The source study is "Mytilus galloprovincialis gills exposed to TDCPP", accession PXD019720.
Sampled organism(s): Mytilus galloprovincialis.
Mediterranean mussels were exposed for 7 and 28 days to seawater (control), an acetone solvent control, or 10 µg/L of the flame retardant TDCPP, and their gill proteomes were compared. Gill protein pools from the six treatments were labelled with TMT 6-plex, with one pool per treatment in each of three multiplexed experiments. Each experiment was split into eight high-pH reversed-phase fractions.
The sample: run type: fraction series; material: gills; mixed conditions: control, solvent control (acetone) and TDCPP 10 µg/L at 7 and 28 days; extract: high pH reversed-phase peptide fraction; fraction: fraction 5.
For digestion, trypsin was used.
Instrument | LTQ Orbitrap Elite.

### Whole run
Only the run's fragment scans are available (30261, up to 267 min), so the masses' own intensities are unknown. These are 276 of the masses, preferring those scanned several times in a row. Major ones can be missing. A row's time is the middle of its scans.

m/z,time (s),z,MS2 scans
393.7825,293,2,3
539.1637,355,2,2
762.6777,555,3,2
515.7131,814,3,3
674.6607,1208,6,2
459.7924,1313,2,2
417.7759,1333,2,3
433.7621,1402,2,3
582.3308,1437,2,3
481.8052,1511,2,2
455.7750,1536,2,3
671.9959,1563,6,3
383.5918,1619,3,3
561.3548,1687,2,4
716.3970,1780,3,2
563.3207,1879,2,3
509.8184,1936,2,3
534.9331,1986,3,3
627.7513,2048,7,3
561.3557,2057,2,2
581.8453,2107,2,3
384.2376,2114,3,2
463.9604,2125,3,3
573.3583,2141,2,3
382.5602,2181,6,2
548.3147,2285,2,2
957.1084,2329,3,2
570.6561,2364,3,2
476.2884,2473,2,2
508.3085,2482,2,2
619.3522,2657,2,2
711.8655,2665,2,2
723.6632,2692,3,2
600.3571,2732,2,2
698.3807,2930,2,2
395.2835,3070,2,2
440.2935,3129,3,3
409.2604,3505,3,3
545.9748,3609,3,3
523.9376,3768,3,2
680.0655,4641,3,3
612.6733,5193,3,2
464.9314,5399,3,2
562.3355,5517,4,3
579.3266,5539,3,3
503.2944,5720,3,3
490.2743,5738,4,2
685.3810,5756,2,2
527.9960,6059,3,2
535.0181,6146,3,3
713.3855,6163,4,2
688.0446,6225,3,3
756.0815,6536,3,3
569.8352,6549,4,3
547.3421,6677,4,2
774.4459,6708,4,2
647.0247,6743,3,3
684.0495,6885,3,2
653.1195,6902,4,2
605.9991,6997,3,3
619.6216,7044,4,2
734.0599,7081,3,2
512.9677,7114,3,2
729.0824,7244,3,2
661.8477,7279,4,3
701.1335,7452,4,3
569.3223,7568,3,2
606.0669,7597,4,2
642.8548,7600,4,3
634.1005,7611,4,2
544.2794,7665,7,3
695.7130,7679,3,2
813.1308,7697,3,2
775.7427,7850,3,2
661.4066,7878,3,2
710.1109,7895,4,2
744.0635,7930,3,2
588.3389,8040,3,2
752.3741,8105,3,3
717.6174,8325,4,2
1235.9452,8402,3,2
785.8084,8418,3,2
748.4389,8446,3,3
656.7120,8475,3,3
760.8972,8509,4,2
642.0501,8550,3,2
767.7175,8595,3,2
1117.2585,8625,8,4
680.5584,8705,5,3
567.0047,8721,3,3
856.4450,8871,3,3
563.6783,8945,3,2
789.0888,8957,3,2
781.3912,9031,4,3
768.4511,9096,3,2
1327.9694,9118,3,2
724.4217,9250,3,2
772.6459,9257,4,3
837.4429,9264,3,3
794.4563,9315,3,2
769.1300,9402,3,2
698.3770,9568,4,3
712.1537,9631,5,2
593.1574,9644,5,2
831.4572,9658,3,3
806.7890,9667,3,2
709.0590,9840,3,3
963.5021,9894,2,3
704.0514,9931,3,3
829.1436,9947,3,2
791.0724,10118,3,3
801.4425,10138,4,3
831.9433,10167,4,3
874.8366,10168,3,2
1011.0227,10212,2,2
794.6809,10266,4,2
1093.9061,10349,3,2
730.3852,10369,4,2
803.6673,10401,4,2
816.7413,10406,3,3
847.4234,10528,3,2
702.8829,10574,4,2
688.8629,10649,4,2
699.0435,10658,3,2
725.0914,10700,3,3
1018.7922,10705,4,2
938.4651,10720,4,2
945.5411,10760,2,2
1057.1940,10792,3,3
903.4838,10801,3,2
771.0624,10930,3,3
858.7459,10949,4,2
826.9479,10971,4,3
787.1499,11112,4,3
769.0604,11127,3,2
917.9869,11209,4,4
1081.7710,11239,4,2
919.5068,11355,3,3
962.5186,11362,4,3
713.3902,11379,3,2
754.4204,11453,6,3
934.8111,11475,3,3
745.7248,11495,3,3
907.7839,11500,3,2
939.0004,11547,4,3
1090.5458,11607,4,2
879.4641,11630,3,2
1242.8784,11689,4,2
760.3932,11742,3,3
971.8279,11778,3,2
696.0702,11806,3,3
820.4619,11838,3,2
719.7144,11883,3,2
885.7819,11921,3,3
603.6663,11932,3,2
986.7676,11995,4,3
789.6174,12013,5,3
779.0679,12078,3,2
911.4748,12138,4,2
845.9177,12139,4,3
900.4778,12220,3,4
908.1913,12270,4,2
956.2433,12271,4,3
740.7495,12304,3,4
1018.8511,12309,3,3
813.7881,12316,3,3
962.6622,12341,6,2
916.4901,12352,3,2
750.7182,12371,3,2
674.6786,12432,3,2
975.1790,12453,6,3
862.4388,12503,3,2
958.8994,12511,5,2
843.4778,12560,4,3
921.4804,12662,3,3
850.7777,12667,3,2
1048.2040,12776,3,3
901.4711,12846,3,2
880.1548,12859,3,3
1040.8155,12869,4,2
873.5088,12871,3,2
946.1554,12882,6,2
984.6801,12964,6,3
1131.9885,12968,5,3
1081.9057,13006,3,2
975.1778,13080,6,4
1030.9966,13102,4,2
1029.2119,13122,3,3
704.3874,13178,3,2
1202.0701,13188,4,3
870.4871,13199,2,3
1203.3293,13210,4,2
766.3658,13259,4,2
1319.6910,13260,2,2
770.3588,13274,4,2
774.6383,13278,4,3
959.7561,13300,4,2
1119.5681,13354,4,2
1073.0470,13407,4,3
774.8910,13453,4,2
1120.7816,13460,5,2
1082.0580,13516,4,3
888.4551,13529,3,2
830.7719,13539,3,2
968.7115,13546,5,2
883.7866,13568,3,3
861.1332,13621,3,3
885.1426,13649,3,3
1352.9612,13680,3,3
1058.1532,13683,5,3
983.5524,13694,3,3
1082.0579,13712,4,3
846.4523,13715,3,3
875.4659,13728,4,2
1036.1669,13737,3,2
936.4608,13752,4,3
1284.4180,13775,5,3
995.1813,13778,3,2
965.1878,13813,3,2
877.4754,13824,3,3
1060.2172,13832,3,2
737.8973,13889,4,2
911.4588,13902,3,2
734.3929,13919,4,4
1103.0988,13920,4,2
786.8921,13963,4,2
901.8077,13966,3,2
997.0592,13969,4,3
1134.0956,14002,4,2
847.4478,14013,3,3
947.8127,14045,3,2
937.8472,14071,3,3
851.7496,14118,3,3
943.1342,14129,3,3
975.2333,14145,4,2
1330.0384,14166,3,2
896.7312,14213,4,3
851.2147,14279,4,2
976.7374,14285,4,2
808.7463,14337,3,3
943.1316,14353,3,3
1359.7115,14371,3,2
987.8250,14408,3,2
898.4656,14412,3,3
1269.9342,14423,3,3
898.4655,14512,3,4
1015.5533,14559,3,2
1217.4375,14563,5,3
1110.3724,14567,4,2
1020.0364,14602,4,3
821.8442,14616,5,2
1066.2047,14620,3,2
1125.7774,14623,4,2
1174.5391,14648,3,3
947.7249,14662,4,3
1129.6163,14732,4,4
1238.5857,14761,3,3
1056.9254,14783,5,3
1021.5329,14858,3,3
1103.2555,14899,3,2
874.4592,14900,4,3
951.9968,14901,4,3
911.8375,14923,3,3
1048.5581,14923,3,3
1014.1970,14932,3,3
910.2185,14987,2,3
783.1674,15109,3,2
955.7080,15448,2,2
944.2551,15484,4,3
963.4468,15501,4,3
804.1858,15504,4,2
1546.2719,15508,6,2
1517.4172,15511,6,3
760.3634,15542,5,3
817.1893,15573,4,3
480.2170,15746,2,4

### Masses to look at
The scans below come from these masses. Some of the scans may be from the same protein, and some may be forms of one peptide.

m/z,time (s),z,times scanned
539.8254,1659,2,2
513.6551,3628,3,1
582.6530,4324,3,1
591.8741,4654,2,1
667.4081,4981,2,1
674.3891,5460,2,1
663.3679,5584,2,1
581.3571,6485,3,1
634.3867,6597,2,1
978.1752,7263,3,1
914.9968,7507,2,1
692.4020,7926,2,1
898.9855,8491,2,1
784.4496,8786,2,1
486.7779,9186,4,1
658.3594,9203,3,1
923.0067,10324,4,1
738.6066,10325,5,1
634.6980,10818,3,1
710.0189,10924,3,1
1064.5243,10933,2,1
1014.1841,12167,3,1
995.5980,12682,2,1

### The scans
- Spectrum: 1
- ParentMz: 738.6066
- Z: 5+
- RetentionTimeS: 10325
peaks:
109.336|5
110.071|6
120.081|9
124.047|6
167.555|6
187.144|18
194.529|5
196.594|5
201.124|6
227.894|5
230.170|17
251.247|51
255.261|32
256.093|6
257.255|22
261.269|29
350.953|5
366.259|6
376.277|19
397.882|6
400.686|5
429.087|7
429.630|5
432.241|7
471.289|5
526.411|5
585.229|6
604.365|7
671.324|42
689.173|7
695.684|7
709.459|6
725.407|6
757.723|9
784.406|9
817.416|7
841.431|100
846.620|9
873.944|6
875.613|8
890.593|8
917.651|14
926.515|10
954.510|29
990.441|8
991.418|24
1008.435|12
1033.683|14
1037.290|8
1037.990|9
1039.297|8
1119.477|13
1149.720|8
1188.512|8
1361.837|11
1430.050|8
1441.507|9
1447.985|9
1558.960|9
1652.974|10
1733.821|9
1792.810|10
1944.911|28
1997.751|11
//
Ranked matches:
1. (tmt)-YYDLGLPYRDQTDDQVTIDSALAIK(tmt)K(tmt) (90%)
From: Isocitrate dehydrogenase [NADP] (I1VYX4)
Identified fragments:
230.170 → tag ion
376.277 → y1+
671.324 → b3+
784.406 → b4+
841.431 → b5+
846.620 → y3+
917.651 → y4+
926.515 → a6+
954.510 → b6+
1944.911 → b14+

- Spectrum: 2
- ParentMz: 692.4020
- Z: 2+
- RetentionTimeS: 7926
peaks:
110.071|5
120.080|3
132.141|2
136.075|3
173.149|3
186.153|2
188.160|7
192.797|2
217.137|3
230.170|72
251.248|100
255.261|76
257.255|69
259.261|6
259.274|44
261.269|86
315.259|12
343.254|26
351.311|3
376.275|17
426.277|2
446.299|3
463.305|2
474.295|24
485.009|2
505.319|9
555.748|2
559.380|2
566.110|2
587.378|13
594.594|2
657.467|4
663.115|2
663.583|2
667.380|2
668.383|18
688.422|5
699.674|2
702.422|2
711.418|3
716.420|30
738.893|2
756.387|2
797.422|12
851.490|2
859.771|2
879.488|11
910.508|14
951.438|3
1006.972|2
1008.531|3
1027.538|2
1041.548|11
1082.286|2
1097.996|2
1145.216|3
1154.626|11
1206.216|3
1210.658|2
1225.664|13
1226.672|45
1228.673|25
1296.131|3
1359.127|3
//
Ranked matches:
1. (tmt)-LMLEYEK(tmt) (99%)
From: EML-like second beta-propeller domain-containing protein (MGAL_10B092170B, A0A8B6GWZ7)
Identified fragments:
136.075 → Imm-Y
230.170 → tag ion
315.259 → a1+
343.254 → b1+
376.275 → y1+
446.299 → a2+
474.295 → b2+
505.319 → y2+
559.380 → a3+
587.378 → b3+
668.383 → y3+
688.422 → a4+
716.420 → b4+
797.422 → y4+
851.490 → a5+
879.488 → b5+
910.508 → y5+
1008.531 → b6+
1041.548 → y6+

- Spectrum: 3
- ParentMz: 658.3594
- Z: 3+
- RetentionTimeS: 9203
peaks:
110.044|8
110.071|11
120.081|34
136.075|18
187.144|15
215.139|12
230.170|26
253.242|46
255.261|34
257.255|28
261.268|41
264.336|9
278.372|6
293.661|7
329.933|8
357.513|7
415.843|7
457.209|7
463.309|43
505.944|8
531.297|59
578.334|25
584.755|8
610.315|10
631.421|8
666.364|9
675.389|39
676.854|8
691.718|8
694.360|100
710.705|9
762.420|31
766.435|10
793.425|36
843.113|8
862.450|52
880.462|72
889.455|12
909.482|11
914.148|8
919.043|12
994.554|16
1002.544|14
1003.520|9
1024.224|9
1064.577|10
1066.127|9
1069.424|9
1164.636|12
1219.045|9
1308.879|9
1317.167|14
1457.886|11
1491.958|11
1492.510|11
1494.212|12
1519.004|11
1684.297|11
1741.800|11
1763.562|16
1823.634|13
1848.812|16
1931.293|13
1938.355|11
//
Ranked matches:
1. (tmt)-ATEYVSLAFSPDSK(tmt) (99%)
From: EML-like second beta-propeller domain-containing protein (MGAL_10B092170B, A0A8B6GWZ7)
Identified fragments:
120.081 → Imm-F
136.075 → Imm-Y
230.170 → tag ion
463.309 → y2+
531.297 → b3+
578.334 → y3+
666.364 → a4+
675.389 → y4+
694.360 → b4+
762.420 → y5+
793.425 → b5+
862.450 → b6-H2O+
880.462 → b6+
909.482 → y6+
1064.577 → b8+

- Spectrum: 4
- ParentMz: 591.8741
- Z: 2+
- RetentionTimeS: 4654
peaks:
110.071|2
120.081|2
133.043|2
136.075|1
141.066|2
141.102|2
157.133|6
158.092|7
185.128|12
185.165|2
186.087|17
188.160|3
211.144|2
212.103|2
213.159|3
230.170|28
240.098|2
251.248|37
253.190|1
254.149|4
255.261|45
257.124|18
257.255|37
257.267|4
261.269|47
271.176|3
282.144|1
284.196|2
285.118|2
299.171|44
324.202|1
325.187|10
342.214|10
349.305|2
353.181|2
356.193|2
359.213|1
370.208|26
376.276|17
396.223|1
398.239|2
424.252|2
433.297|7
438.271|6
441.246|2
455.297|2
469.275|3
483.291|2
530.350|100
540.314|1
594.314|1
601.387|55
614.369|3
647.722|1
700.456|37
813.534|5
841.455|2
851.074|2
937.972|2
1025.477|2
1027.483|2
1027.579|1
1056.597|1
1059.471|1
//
Ranked matches: unknown

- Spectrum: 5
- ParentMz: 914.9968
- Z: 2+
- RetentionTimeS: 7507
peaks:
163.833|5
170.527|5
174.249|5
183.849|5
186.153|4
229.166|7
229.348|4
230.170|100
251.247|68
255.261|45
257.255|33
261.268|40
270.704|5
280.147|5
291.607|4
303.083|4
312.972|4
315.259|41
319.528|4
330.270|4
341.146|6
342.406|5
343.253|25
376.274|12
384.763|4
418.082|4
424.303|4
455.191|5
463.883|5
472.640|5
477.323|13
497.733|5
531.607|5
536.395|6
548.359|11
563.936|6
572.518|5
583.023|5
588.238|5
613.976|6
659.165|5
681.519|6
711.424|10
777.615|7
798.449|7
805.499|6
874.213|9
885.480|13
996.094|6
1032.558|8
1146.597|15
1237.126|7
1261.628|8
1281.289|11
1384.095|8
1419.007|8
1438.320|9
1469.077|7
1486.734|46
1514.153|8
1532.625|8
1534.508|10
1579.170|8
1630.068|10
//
Ranked matches:
1. (tmt)-IPQDNFSSYATK(tmt) (99%)
From: EML-like second beta-propeller domain-containing protein (MGAL_10B092170B, A0A8B6GWZ7)
Identified fragments:
230.170 → tag ion
315.259 → a1+
341.146 → int(PQD)
343.253 → b1+
376.274 → y1+
477.323 → y2+
548.359 → y3+
711.424 → y4+
798.449 → y5+
885.480 → y6+
1032.558 → y7+
1146.597 → y8+
1261.628 → y9+
1486.734 → y11+

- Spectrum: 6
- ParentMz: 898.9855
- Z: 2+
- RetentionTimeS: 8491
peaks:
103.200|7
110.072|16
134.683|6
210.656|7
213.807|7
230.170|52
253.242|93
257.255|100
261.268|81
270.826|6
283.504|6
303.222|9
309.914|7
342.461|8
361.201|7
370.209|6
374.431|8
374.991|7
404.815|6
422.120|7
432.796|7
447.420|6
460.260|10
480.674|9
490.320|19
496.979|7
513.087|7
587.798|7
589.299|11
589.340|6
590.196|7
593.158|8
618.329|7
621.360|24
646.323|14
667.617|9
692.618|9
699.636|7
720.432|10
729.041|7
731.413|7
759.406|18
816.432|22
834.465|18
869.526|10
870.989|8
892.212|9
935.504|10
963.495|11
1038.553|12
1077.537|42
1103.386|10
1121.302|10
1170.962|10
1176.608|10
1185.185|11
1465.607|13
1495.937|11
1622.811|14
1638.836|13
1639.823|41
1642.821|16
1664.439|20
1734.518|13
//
Ranked matches:
1. (tmt)-TEEGLGFNVMGGK(tmt) (99%)
From: Protein lin-7 homolog (MGAL_10B090733, A0A8B6GKF6)
Identified fragments:
230.170 → tag ion
303.222 → a1+
460.260 → b2+
490.320 → y3+
589.299 → b3+
618.329 → a4+
621.360 → y4+
646.323 → b4+
720.432 → y5+
731.413 → a5+
759.406 → b5+
816.432 → b6+
834.465 → y6+
935.504 → a7+
963.495 → b7+
1038.553 → y8+
1077.537 → b8+
1176.608 → b9+

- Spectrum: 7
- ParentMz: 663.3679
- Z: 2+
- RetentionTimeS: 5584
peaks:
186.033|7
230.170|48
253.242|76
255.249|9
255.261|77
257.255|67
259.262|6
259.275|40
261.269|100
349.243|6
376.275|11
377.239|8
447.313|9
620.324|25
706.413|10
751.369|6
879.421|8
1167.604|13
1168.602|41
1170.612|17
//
Ranked matches:
1. (tmt)-FQDMQAK(tmt) (90%)
From: EML-like second beta-propeller domain-containing protein (MGAL_10B092170B, A0A8B6GWZ7)
Identified fragments:
230.170 → tag ion
349.243 → a1+
376.275 → y1+
377.239 → b1+
447.313 → y2+
620.324 → b3+
706.413 → y4+
751.369 → b4+
879.421 → b5+

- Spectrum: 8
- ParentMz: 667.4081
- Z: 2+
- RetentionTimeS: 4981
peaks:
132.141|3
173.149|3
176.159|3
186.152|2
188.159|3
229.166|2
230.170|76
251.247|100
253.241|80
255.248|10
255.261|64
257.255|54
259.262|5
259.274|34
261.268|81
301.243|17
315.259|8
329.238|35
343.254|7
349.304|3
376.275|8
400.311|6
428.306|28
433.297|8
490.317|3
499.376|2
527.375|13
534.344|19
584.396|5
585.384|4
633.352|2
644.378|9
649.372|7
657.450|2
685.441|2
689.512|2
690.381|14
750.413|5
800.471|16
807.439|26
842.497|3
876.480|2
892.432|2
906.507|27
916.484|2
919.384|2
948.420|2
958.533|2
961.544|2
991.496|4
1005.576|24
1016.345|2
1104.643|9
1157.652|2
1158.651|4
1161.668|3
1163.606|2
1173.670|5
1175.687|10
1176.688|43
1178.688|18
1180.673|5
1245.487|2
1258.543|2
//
Ranked matches:
1. (tmt)-VVVGTDTGK(tmt) (99%)
From: EML-like second beta-propeller domain-containing protein (MGAL_10B092170B, A0A8B6GWZ7)
Identified fragments:
230.170 → tag ion
301.243 → a1+
329.238 → b1+
376.275 → y1+
400.311 → a2+
428.306 → b2+
433.297 → y2+
499.376 → a3+
527.375 → b3+
534.344 → y3+
584.396 → b4+
649.372 → y4+
657.450 → a5+
685.441 → b5+
750.413 → y5+
800.471 → b6+
807.439 → y6+
906.507 → y7+
958.533 → b8+
1005.576 → y8+

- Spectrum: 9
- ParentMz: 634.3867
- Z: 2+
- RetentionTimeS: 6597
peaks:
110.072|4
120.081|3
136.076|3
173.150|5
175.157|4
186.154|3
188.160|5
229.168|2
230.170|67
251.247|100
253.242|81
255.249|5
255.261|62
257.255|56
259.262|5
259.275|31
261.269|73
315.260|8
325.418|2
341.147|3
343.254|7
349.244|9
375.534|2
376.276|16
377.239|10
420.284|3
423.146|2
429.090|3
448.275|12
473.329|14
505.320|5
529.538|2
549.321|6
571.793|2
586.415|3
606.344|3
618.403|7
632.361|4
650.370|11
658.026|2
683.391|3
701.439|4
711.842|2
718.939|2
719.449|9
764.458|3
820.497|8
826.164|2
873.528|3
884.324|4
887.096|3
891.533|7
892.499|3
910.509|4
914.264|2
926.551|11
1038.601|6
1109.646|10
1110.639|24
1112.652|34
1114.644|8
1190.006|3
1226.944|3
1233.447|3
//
Ranked matches:
1. (tmt)-FATTLEK(tmt) (99%)
From: Isocitrate dehydrogenase [NADP] (I1VYX4)
Identified fragments:
120.081 → Imm-F
230.170 → tag ion
349.244 → a1+
376.276 → y1+
377.239 → b1+
420.284 → a2+
448.275 → b2+
505.320 → y2+
549.321 → b3+
618.403 → y3+
632.361 → b4-H2O+
650.370 → b4+
701.439 → y4-H2O+
719.449 → y4+
820.497 → y5+
873.528 → y6-H2O+
891.533 → y6+
892.499 → b6+

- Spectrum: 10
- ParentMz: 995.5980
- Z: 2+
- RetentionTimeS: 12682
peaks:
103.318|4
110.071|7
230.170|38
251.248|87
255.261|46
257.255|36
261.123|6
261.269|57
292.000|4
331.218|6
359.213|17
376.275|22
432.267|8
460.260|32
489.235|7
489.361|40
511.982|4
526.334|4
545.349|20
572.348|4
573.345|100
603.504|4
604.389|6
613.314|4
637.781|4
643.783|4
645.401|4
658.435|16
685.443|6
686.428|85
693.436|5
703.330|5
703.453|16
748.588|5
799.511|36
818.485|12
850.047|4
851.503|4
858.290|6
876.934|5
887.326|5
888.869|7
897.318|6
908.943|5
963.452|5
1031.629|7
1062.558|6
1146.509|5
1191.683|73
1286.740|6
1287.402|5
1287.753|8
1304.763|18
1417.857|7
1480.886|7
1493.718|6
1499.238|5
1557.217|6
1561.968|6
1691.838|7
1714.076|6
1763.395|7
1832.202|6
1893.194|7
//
Ranked matches:
1. (tmt)-ETLILPYLDVDLK(tmt) (99%)
From: Isocitrate dehydrogenase [NADP] (I1VYX4)
Identified fragments:
230.170 → tag ion
261.123 → int(PY)
331.218 → a1+
359.213 → b1+
376.275 → y1+
432.267 → a2+
460.260 → b2+
489.235 → int(PYLD)
489.361 → y2+
545.349 → a3+
573.345 → b3+
604.389 → y3+
658.435 → a4+
685.443 → y4-H2O+
686.428 → b4+
703.330 → int(PYLDVD)
703.453 → y4+
799.511 → b5+
818.485 → y5+
1191.683 → y8+
1286.740 → y9-H2O+
1287.753 → b9+
1304.763 → y9+
1417.857 → y10+

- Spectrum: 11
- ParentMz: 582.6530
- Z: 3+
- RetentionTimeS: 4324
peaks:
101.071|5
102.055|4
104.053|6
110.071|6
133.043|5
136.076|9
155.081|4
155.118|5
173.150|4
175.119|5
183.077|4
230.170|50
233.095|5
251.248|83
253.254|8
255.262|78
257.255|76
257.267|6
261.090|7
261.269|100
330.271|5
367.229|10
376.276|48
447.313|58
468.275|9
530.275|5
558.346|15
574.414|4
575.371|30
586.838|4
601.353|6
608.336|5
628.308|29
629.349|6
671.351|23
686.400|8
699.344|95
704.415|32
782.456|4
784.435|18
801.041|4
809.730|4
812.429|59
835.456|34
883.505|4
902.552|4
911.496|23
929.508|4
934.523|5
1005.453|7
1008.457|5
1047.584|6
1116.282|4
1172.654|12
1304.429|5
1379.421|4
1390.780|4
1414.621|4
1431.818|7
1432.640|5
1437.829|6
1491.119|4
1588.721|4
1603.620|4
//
Ranked matches:
1. (tmt)-HTC(cam)AIVMEQAK(tmt) (99%)
From: Glutamine synthetase (MGAL_10B038405, A0A8B6F225)
Identified fragments:
101.071 → Imm-Q
102.055 → Imm-E
104.053 → Imm-M
110.071 → Imm-H
133.043 → Imm-C(cam)
230.170 → tag ion
233.095 → int(ME-CO)
261.090 → int(ME)
367.229 → b1+
376.276 → y1+
447.313 → y2+
468.275 → b2+
558.346 → y3-NH3+
575.371 → y3+
628.308 → b3+
671.351 → a4+
686.400 → y4-H2O+
699.344 → b4+
704.415 → y4+
784.435 → a5+
812.429 → b5+
835.456 → y5+
883.505 → a6+
911.496 → b6+
934.523 → y6+

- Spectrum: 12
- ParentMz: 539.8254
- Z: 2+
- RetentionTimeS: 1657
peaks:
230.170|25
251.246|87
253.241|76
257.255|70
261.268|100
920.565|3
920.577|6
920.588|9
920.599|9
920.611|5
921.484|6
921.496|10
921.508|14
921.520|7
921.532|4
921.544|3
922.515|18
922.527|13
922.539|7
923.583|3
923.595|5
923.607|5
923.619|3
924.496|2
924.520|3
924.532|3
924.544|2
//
Ranked matches: unidentified

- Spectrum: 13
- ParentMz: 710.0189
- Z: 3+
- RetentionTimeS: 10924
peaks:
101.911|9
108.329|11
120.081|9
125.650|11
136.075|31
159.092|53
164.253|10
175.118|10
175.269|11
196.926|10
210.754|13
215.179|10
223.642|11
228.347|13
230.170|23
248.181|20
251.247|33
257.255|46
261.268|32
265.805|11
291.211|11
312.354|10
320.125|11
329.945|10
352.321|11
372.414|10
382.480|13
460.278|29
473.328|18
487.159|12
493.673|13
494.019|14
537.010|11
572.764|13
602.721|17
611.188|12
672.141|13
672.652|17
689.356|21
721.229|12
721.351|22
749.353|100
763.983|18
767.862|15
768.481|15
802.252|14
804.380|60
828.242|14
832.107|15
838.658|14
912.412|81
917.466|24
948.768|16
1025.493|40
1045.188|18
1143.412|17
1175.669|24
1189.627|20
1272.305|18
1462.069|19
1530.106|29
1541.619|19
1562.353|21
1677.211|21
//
Ranked matches:
1. (tmt)-VMC(cam)EYLWIDGTGEGIR (99%)
From: Glutamine synthetase (MGAL_10B038405, A0A8B6F225)
Identified fragments:
136.075 → Imm-Y
159.092 → Imm-W
175.118 → y1+
230.170 → tag ion
460.278 → b2+
689.356 → y7+
721.351 → a4+
749.353 → b4+
804.380 → y8+
912.412 → b5+
917.466 → y9+
1025.493 → b6+

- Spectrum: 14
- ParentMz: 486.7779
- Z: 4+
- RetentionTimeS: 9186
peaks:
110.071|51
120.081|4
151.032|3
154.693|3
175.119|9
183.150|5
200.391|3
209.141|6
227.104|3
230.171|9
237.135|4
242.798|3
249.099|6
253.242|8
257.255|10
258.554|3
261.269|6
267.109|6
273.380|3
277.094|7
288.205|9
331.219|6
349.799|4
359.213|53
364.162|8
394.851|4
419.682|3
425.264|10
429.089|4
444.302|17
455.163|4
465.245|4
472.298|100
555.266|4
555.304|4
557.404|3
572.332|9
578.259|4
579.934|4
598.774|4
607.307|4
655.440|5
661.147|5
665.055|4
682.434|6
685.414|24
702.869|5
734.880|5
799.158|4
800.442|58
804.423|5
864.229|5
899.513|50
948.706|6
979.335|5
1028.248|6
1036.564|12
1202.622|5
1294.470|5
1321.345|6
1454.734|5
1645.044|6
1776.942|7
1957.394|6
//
Ranked matches:
1. (tmt)-EIPIPEHVDIFHLR (99%)
From: ATP-binding cassette, subfamily F, member 2 (MGAL_10B077278, A0A8B6HPF0)
Identified fragments:
110.071 → Imm-H
120.081 → Imm-F
175.119 → y1+
209.141 → int(HV-CO)
227.104 → int(PE)
230.171 → tag ion
237.135 → int(HV)
249.099 → int(EH-H2O)
267.109 → int(EH)
288.205 → y2+
331.219 → a1+
359.213 → b1+
364.162 → int(PEH)
425.264 → y3+
444.302 → a2+
465.245 → int(HVDI)
472.298 → b2+
555.304 → y4-NH3+
572.332 → y4+
578.259 → int(PEHVD)
682.434 → b4+
685.414 → y5+
800.442 → y6+
899.513 → y7+
1036.564 → y8+

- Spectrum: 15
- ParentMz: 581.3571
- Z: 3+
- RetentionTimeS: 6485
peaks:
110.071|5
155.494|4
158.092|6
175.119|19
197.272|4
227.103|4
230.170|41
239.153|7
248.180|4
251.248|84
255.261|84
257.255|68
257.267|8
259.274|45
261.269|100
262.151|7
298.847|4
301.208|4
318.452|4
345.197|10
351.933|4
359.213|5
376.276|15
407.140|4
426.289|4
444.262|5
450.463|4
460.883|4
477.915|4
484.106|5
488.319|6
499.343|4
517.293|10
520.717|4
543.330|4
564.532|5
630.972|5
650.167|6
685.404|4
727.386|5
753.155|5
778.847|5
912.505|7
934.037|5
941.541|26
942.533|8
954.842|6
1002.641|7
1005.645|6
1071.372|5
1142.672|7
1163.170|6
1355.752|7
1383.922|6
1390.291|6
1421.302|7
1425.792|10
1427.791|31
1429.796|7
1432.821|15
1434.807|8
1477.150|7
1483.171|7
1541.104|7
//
Ranked matches:
1. (tmt)-DVK(tmt)PENILISR (85%)
2. another sequence or form (15%)
From: cyclin-dependent kinase (MGAL_10B024100, A0A8B6FZG3)
Identified fragments:
158.092 → y1-NH3+
175.119 → y1+
230.170 → tag ion
262.151 → y2+
301.208 → y5++
345.197 → b1+
444.262 → b2+
488.319 → y4+
941.541 → y8+

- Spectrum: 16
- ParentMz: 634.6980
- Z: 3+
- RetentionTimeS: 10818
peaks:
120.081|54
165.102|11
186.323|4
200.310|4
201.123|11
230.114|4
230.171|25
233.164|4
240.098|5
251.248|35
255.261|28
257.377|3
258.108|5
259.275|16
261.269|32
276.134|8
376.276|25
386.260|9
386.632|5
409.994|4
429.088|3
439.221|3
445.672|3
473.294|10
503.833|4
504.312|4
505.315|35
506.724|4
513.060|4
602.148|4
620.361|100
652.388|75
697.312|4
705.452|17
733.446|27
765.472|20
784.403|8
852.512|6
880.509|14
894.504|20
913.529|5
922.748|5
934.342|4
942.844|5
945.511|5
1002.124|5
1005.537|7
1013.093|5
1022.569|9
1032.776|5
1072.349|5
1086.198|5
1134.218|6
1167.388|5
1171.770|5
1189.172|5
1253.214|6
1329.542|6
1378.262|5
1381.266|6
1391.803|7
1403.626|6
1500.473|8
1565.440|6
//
Ranked matches:
1. FK(tmt)DIFQEIFEK(tmt) (99%)
From: Isocitrate dehydrogenase [NADP] (I1VYX4)
Identified fragments:
120.081 → Imm-F
230.114 → int(QE-CO)
230.171 → tag ion
240.098 → int(QE-H2O)
258.108 → int(QE)
276.134 → int(FQ)
376.276 → y1+
473.294 → int(K(tmt)D)
505.315 → y2+
620.361 → b3+
652.388 → y3+
705.452 → a4+
733.446 → b4+
765.472 → y4+
880.509 → b5+
1005.537 → y6-NH3+
1022.569 → y6+

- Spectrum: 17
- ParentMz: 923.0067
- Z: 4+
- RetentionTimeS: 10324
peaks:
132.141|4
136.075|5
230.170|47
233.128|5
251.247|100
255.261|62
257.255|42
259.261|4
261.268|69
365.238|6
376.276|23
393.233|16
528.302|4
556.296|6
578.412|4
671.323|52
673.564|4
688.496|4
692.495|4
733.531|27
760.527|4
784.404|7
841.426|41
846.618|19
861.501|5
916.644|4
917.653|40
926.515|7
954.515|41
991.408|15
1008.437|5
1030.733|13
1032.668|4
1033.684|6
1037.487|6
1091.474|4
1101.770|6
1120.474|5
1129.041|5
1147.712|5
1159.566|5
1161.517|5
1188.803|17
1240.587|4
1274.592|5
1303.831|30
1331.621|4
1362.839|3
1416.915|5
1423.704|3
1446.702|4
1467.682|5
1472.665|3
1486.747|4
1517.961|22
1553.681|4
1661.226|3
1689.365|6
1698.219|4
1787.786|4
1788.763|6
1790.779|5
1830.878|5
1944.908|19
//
Same neutral mass as scan 1, in a different charge state and at about the same time. Recurring here: that scan's b3+, b4+, b5+, b6+, b14+, y1+, y3+ and y4+.
Ranked matches:
1. (tmt)-YYDLGLPYRDQTDDQVTIDSALAIK(tmt)K(tmt) (99%)
From: Isocitrate dehydrogenase [NADP] (I1VYX4)
Identified fragments:
136.075 → Imm-Y
230.170 → tag ion
365.238 → a1+
376.276 → y1+
393.233 → b1+
528.302 → a2+
556.296 → b2+
671.323 → b3+
733.531 → y2+
784.404 → b4+
841.426 → b5+
846.618 → y3+
917.653 → y4+
926.515 → a6+
954.515 → b6+
1030.733 → y5+
1101.770 → y6+
1188.803 → y7+
1303.831 → y8+
1416.915 → y9+
1517.961 → y10+
1944.908 → b14+

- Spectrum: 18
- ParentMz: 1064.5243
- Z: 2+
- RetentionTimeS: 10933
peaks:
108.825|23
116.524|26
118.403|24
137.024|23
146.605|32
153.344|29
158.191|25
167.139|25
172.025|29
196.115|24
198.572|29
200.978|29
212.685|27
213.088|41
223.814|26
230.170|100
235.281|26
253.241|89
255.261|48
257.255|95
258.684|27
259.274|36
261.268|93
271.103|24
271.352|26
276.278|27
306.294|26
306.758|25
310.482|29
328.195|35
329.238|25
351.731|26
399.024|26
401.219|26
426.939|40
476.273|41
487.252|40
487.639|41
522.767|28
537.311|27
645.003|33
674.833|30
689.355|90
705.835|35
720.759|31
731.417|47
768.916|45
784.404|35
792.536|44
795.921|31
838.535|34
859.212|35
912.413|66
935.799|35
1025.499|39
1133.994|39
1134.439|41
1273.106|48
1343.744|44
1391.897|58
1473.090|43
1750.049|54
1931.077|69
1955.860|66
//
The same neutral mass as scan 13, in a different charge state and at about the same time. Shared peaks include scan 13's b5+, b6+ and y7+.
Ranked matches:
1. (tmt)-VMC(cam)EYLWIDGTGEGIR (90%)
From: Glutamine synthetase (MGAL_10B038405, A0A8B6F225)
Identified fragments:
230.170 → tag ion
328.195 → y3-NH3+
329.238 → b1+
689.355 → y7+
912.413 → b5+
1025.499 → b6+

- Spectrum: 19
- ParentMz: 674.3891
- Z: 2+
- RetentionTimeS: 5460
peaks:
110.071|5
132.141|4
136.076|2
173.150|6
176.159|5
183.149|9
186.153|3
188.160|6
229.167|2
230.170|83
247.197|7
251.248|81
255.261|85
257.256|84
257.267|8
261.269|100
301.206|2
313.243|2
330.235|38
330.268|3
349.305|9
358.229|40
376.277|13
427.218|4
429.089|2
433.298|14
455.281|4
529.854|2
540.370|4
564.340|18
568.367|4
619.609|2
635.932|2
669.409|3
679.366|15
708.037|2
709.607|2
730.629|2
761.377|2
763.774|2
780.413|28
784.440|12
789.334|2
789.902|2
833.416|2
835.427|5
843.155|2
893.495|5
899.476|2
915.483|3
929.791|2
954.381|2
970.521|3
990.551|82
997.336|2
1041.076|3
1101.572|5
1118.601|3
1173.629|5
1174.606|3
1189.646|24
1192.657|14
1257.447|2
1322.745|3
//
Ranked matches:
1. (tmt)-QPITDMGK(tmt) (99%)
From: Elongation factor 1 alpha-like protein (MGAL_10B005980, A0A8B6H473)
Identified fragments:
230.170 → tag ion
330.235 → a1+
358.229 → b1+
376.277 → y1+
427.218 → int(PITD)
433.298 → y2+
455.281 → b2+
540.370 → a3+
564.340 → y3+
568.367 → b3+
669.409 → b4+
679.366 → y4+
780.413 → y5+
784.440 → b5+
893.495 → y6+
915.483 → b6+
990.551 → y7+

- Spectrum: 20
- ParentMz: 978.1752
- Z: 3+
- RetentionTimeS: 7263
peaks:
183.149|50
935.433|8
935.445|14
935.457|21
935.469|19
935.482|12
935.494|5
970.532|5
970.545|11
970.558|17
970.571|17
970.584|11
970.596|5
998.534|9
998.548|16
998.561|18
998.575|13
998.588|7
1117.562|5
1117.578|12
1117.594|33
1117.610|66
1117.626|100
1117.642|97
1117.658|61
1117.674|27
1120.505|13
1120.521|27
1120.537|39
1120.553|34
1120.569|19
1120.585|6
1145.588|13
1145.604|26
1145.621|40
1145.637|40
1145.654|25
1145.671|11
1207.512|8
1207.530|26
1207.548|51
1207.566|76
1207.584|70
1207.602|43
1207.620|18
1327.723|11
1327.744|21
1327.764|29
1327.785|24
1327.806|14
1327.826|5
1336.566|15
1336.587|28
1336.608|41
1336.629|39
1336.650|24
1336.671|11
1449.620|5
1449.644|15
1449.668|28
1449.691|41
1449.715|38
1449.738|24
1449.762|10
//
Ranked matches:
1. (tmt)-RPAQTQSFPLQLESGQTVEC(cam)TVAR (90%)
From: Protein argonaute-1 (A0A140H128)
Identified fragments:
935.457 → y8+
935.494 → b15++
970.558 → a7+
998.561 → b7+
1117.626 → a8+
1120.537 → y10+
1145.621 → b8+
1207.566 → y11+
1336.608 → y12+
1449.691 → y13+

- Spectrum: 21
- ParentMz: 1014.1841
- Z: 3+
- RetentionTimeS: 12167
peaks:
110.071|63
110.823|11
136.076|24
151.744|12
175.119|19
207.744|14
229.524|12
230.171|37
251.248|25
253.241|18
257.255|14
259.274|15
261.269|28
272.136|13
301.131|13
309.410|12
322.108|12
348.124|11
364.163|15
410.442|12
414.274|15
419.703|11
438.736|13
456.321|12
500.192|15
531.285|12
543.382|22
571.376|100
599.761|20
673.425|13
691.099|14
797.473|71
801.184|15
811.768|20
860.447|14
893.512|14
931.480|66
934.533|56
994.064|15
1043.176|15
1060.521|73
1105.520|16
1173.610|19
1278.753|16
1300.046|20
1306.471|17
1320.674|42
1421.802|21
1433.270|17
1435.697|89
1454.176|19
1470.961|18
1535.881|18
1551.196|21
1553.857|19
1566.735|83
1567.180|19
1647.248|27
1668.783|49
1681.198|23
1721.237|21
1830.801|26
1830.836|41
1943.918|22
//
Ranked matches:
1. NVK(tmt)PEHYLYTMDFLEAISEELNR (99%)
From: Isocitrate dehydrogenase [NADP] (I1VYX4)
Identified fragments:
110.071 → Imm-H
136.076 → Imm-Y
175.119 → y1+
230.171 → tag ion
272.136 → y2-NH3+
301.131 → int(HY)
348.124 → int(TMD)
531.285 → y4+
543.382 → a3+
571.376 → b3+
797.473 → b5+
860.447 → y7+
931.480 → y8+
934.533 → b6+
1060.521 → y9+
1173.610 → y10+
1320.674 → y11+
1435.697 → y12+
1566.735 → y13+
1830.836 → y15+
1943.918 → y16+

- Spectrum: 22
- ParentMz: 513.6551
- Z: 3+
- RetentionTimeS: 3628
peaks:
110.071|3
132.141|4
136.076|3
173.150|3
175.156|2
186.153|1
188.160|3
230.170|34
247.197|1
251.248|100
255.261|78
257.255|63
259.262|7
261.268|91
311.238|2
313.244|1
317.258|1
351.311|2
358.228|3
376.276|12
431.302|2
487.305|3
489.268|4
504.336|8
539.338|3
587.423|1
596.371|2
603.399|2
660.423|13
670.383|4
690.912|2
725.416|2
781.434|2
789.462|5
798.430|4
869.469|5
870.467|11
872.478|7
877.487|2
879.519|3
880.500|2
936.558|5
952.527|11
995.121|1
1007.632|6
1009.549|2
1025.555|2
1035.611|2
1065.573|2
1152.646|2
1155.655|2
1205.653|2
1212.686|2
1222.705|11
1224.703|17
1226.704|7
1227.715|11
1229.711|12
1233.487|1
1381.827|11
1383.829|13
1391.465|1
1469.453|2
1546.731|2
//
Ranked matches:
1. (tmt)-K(tmt)YEGVQK(tmt) (90%)
From: EML-like second beta-propeller domain-containing protein (MGAL_10B092170B, A0A8B6GWZ7)
Identified fragments:
136.076 → Imm-Y
230.170 → tag ion
376.276 → y1+
487.305 → y2-NH3+
504.336 → y2+
587.423 → b1+
603.399 → y3+
660.423 → y4+
789.462 → y5+
879.519 → b3+
936.558 → b4+
952.527 → y6+
1035.611 → b5+

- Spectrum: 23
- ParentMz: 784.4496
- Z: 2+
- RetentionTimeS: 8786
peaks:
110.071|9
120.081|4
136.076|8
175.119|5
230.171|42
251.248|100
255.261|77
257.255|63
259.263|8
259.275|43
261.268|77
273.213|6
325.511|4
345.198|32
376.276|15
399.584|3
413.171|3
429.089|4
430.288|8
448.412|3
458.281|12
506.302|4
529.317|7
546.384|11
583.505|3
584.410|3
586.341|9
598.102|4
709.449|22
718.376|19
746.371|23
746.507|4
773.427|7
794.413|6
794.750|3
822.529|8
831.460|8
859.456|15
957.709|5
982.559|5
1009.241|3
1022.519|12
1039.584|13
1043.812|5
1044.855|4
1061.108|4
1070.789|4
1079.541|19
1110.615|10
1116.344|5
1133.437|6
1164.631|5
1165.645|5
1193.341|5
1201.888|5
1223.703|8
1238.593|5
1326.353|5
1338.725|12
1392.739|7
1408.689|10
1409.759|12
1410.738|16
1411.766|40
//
Ranked matches:
1. (tmt)-DLAGC(cam)IYGLK(tmt) (99%)
From: Isocitrate dehydrogenase [NADP] (I1VYX4)
Identified fragments:
136.076 → Imm-Y
230.171 → tag ion
345.198 → b1+
376.276 → y1+
430.288 → a2+
458.281 → b2+
529.317 → b3+
546.384 → y3+
586.341 → b4+
709.449 → y4+
718.376 → a5+
746.371 → b5+
822.529 → y5+
831.460 → a6+
859.456 → b6+
982.559 → y6+
1022.519 → b7+
1039.584 → y7+
1079.541 → b8+
1110.615 → y8+
1223.703 → y9+

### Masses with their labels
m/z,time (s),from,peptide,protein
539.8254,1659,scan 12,unlabelled,-
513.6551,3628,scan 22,(tmt)-K(tmt)YEGVQK(tmt),EML-like second beta-propeller domain-containing protein (A0A8B6GWZ7)
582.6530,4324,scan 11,(tmt)-HTC(cam)AIVMEQAK(tmt),Glutamine synthetase (A0A8B6F225)
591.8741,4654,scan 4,unlabelled,-
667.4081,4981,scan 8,(tmt)-VVVGTDTGK(tmt),EML-like second beta-propeller domain-containing protein (A0A8B6GWZ7)
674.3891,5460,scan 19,(tmt)-QPITDMGK(tmt),Elongation factor 1 alpha-like protein (A0A8B6H473)
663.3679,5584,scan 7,(tmt)-FQDMQAK(tmt),EML-like second beta-propeller domain-containing protein (A0A8B6GWZ7)
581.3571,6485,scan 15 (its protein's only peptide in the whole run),(tmt)-DVK(tmt)PENILISR,cyclin-dependent kinase (A0A8B6FZG3) (rests on one peptide)
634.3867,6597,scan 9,(tmt)-FATTLEK(tmt),Isocitrate dehydrogenase [NADP] (I1VYX4)
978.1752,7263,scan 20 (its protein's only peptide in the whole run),(tmt)-RPAQTQSFPLQLESGQTVEC(cam)TVAR,Protein argonaute-1 (A0A140H128) (rests on one peptide)
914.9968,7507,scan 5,(tmt)-IPQDNFSSYATK(tmt),EML-like second beta-propeller domain-containing protein (A0A8B6GWZ7)
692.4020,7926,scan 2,(tmt)-LMLEYEK(tmt),EML-like second beta-propeller domain-containing protein (A0A8B6GWZ7)
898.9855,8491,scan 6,(tmt)-TEEGLGFNVMGGK(tmt),Protein lin-7 homolog (A0A8B6GKF6)
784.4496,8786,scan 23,(tmt)-DLAGC(cam)IYGLK(tmt),Isocitrate dehydrogenase [NADP] (I1VYX4)
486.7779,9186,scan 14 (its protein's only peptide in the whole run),(tmt)-EIPIPEHVDIFHLR,"ATP-binding cassette, subfamily F, member 2 (A0A8B6HPF0) (rests on one peptide)"
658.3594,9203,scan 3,(tmt)-ATEYVSLAFSPDSK(tmt),EML-like second beta-propeller domain-containing protein (A0A8B6GWZ7)
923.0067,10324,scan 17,(tmt)-YYDLGLPYRDQTDDQVTIDSALAIK(tmt)K(tmt),Isocitrate dehydrogenase [NADP] (I1VYX4)
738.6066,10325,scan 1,(tmt)-YYDLGLPYRDQTDDQVTIDSALAIK(tmt)K(tmt),Isocitrate dehydrogenase [NADP] (I1VYX4)
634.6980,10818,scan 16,FK(tmt)DIFQEIFEK(tmt),Isocitrate dehydrogenase [NADP] (I1VYX4)
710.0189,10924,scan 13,(tmt)-VMC(cam)EYLWIDGTGEGIR,Glutamine synthetase (A0A8B6F225)
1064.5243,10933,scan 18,(tmt)-VMC(cam)EYLWIDGTGEGIR,Glutamine synthetase (A0A8B6F225)
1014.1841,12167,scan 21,NVK(tmt)PEHYLYTMDFLEAISEELNR,Isocitrate dehydrogenase [NADP] (I1VYX4)
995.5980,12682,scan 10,(tmt)-ETLILPYLDVDLK(tmt),Isocitrate dehydrogenase [NADP] (I1VYX4)

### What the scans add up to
- Scans 1, 9, 10, 16, 17, 21 and 23: 6 peptides of Isocitrate dehydrogenase [NADP] (I1VYX4). These scans cover residues 66-104, 260-270, 392-398 and 412-444 of its 448 residues.
- Scans 2, 3, 5, 7, 8 and 22: 6 peptides of EML-like second beta-propeller domain-containing protein (MGAL_10B092170B, A0A8B6GWZ7). These scans cover residues 163-176, 269-277, 353-364, 824-837 and 938-944 of its 1274 residues.
- Scans 11, 13 and 18: 2 peptides of Glutamine synthetase (MGAL_10B038405, A0A8B6F225). These scans cover residues 51-66 and 140-150 of its 388 residues.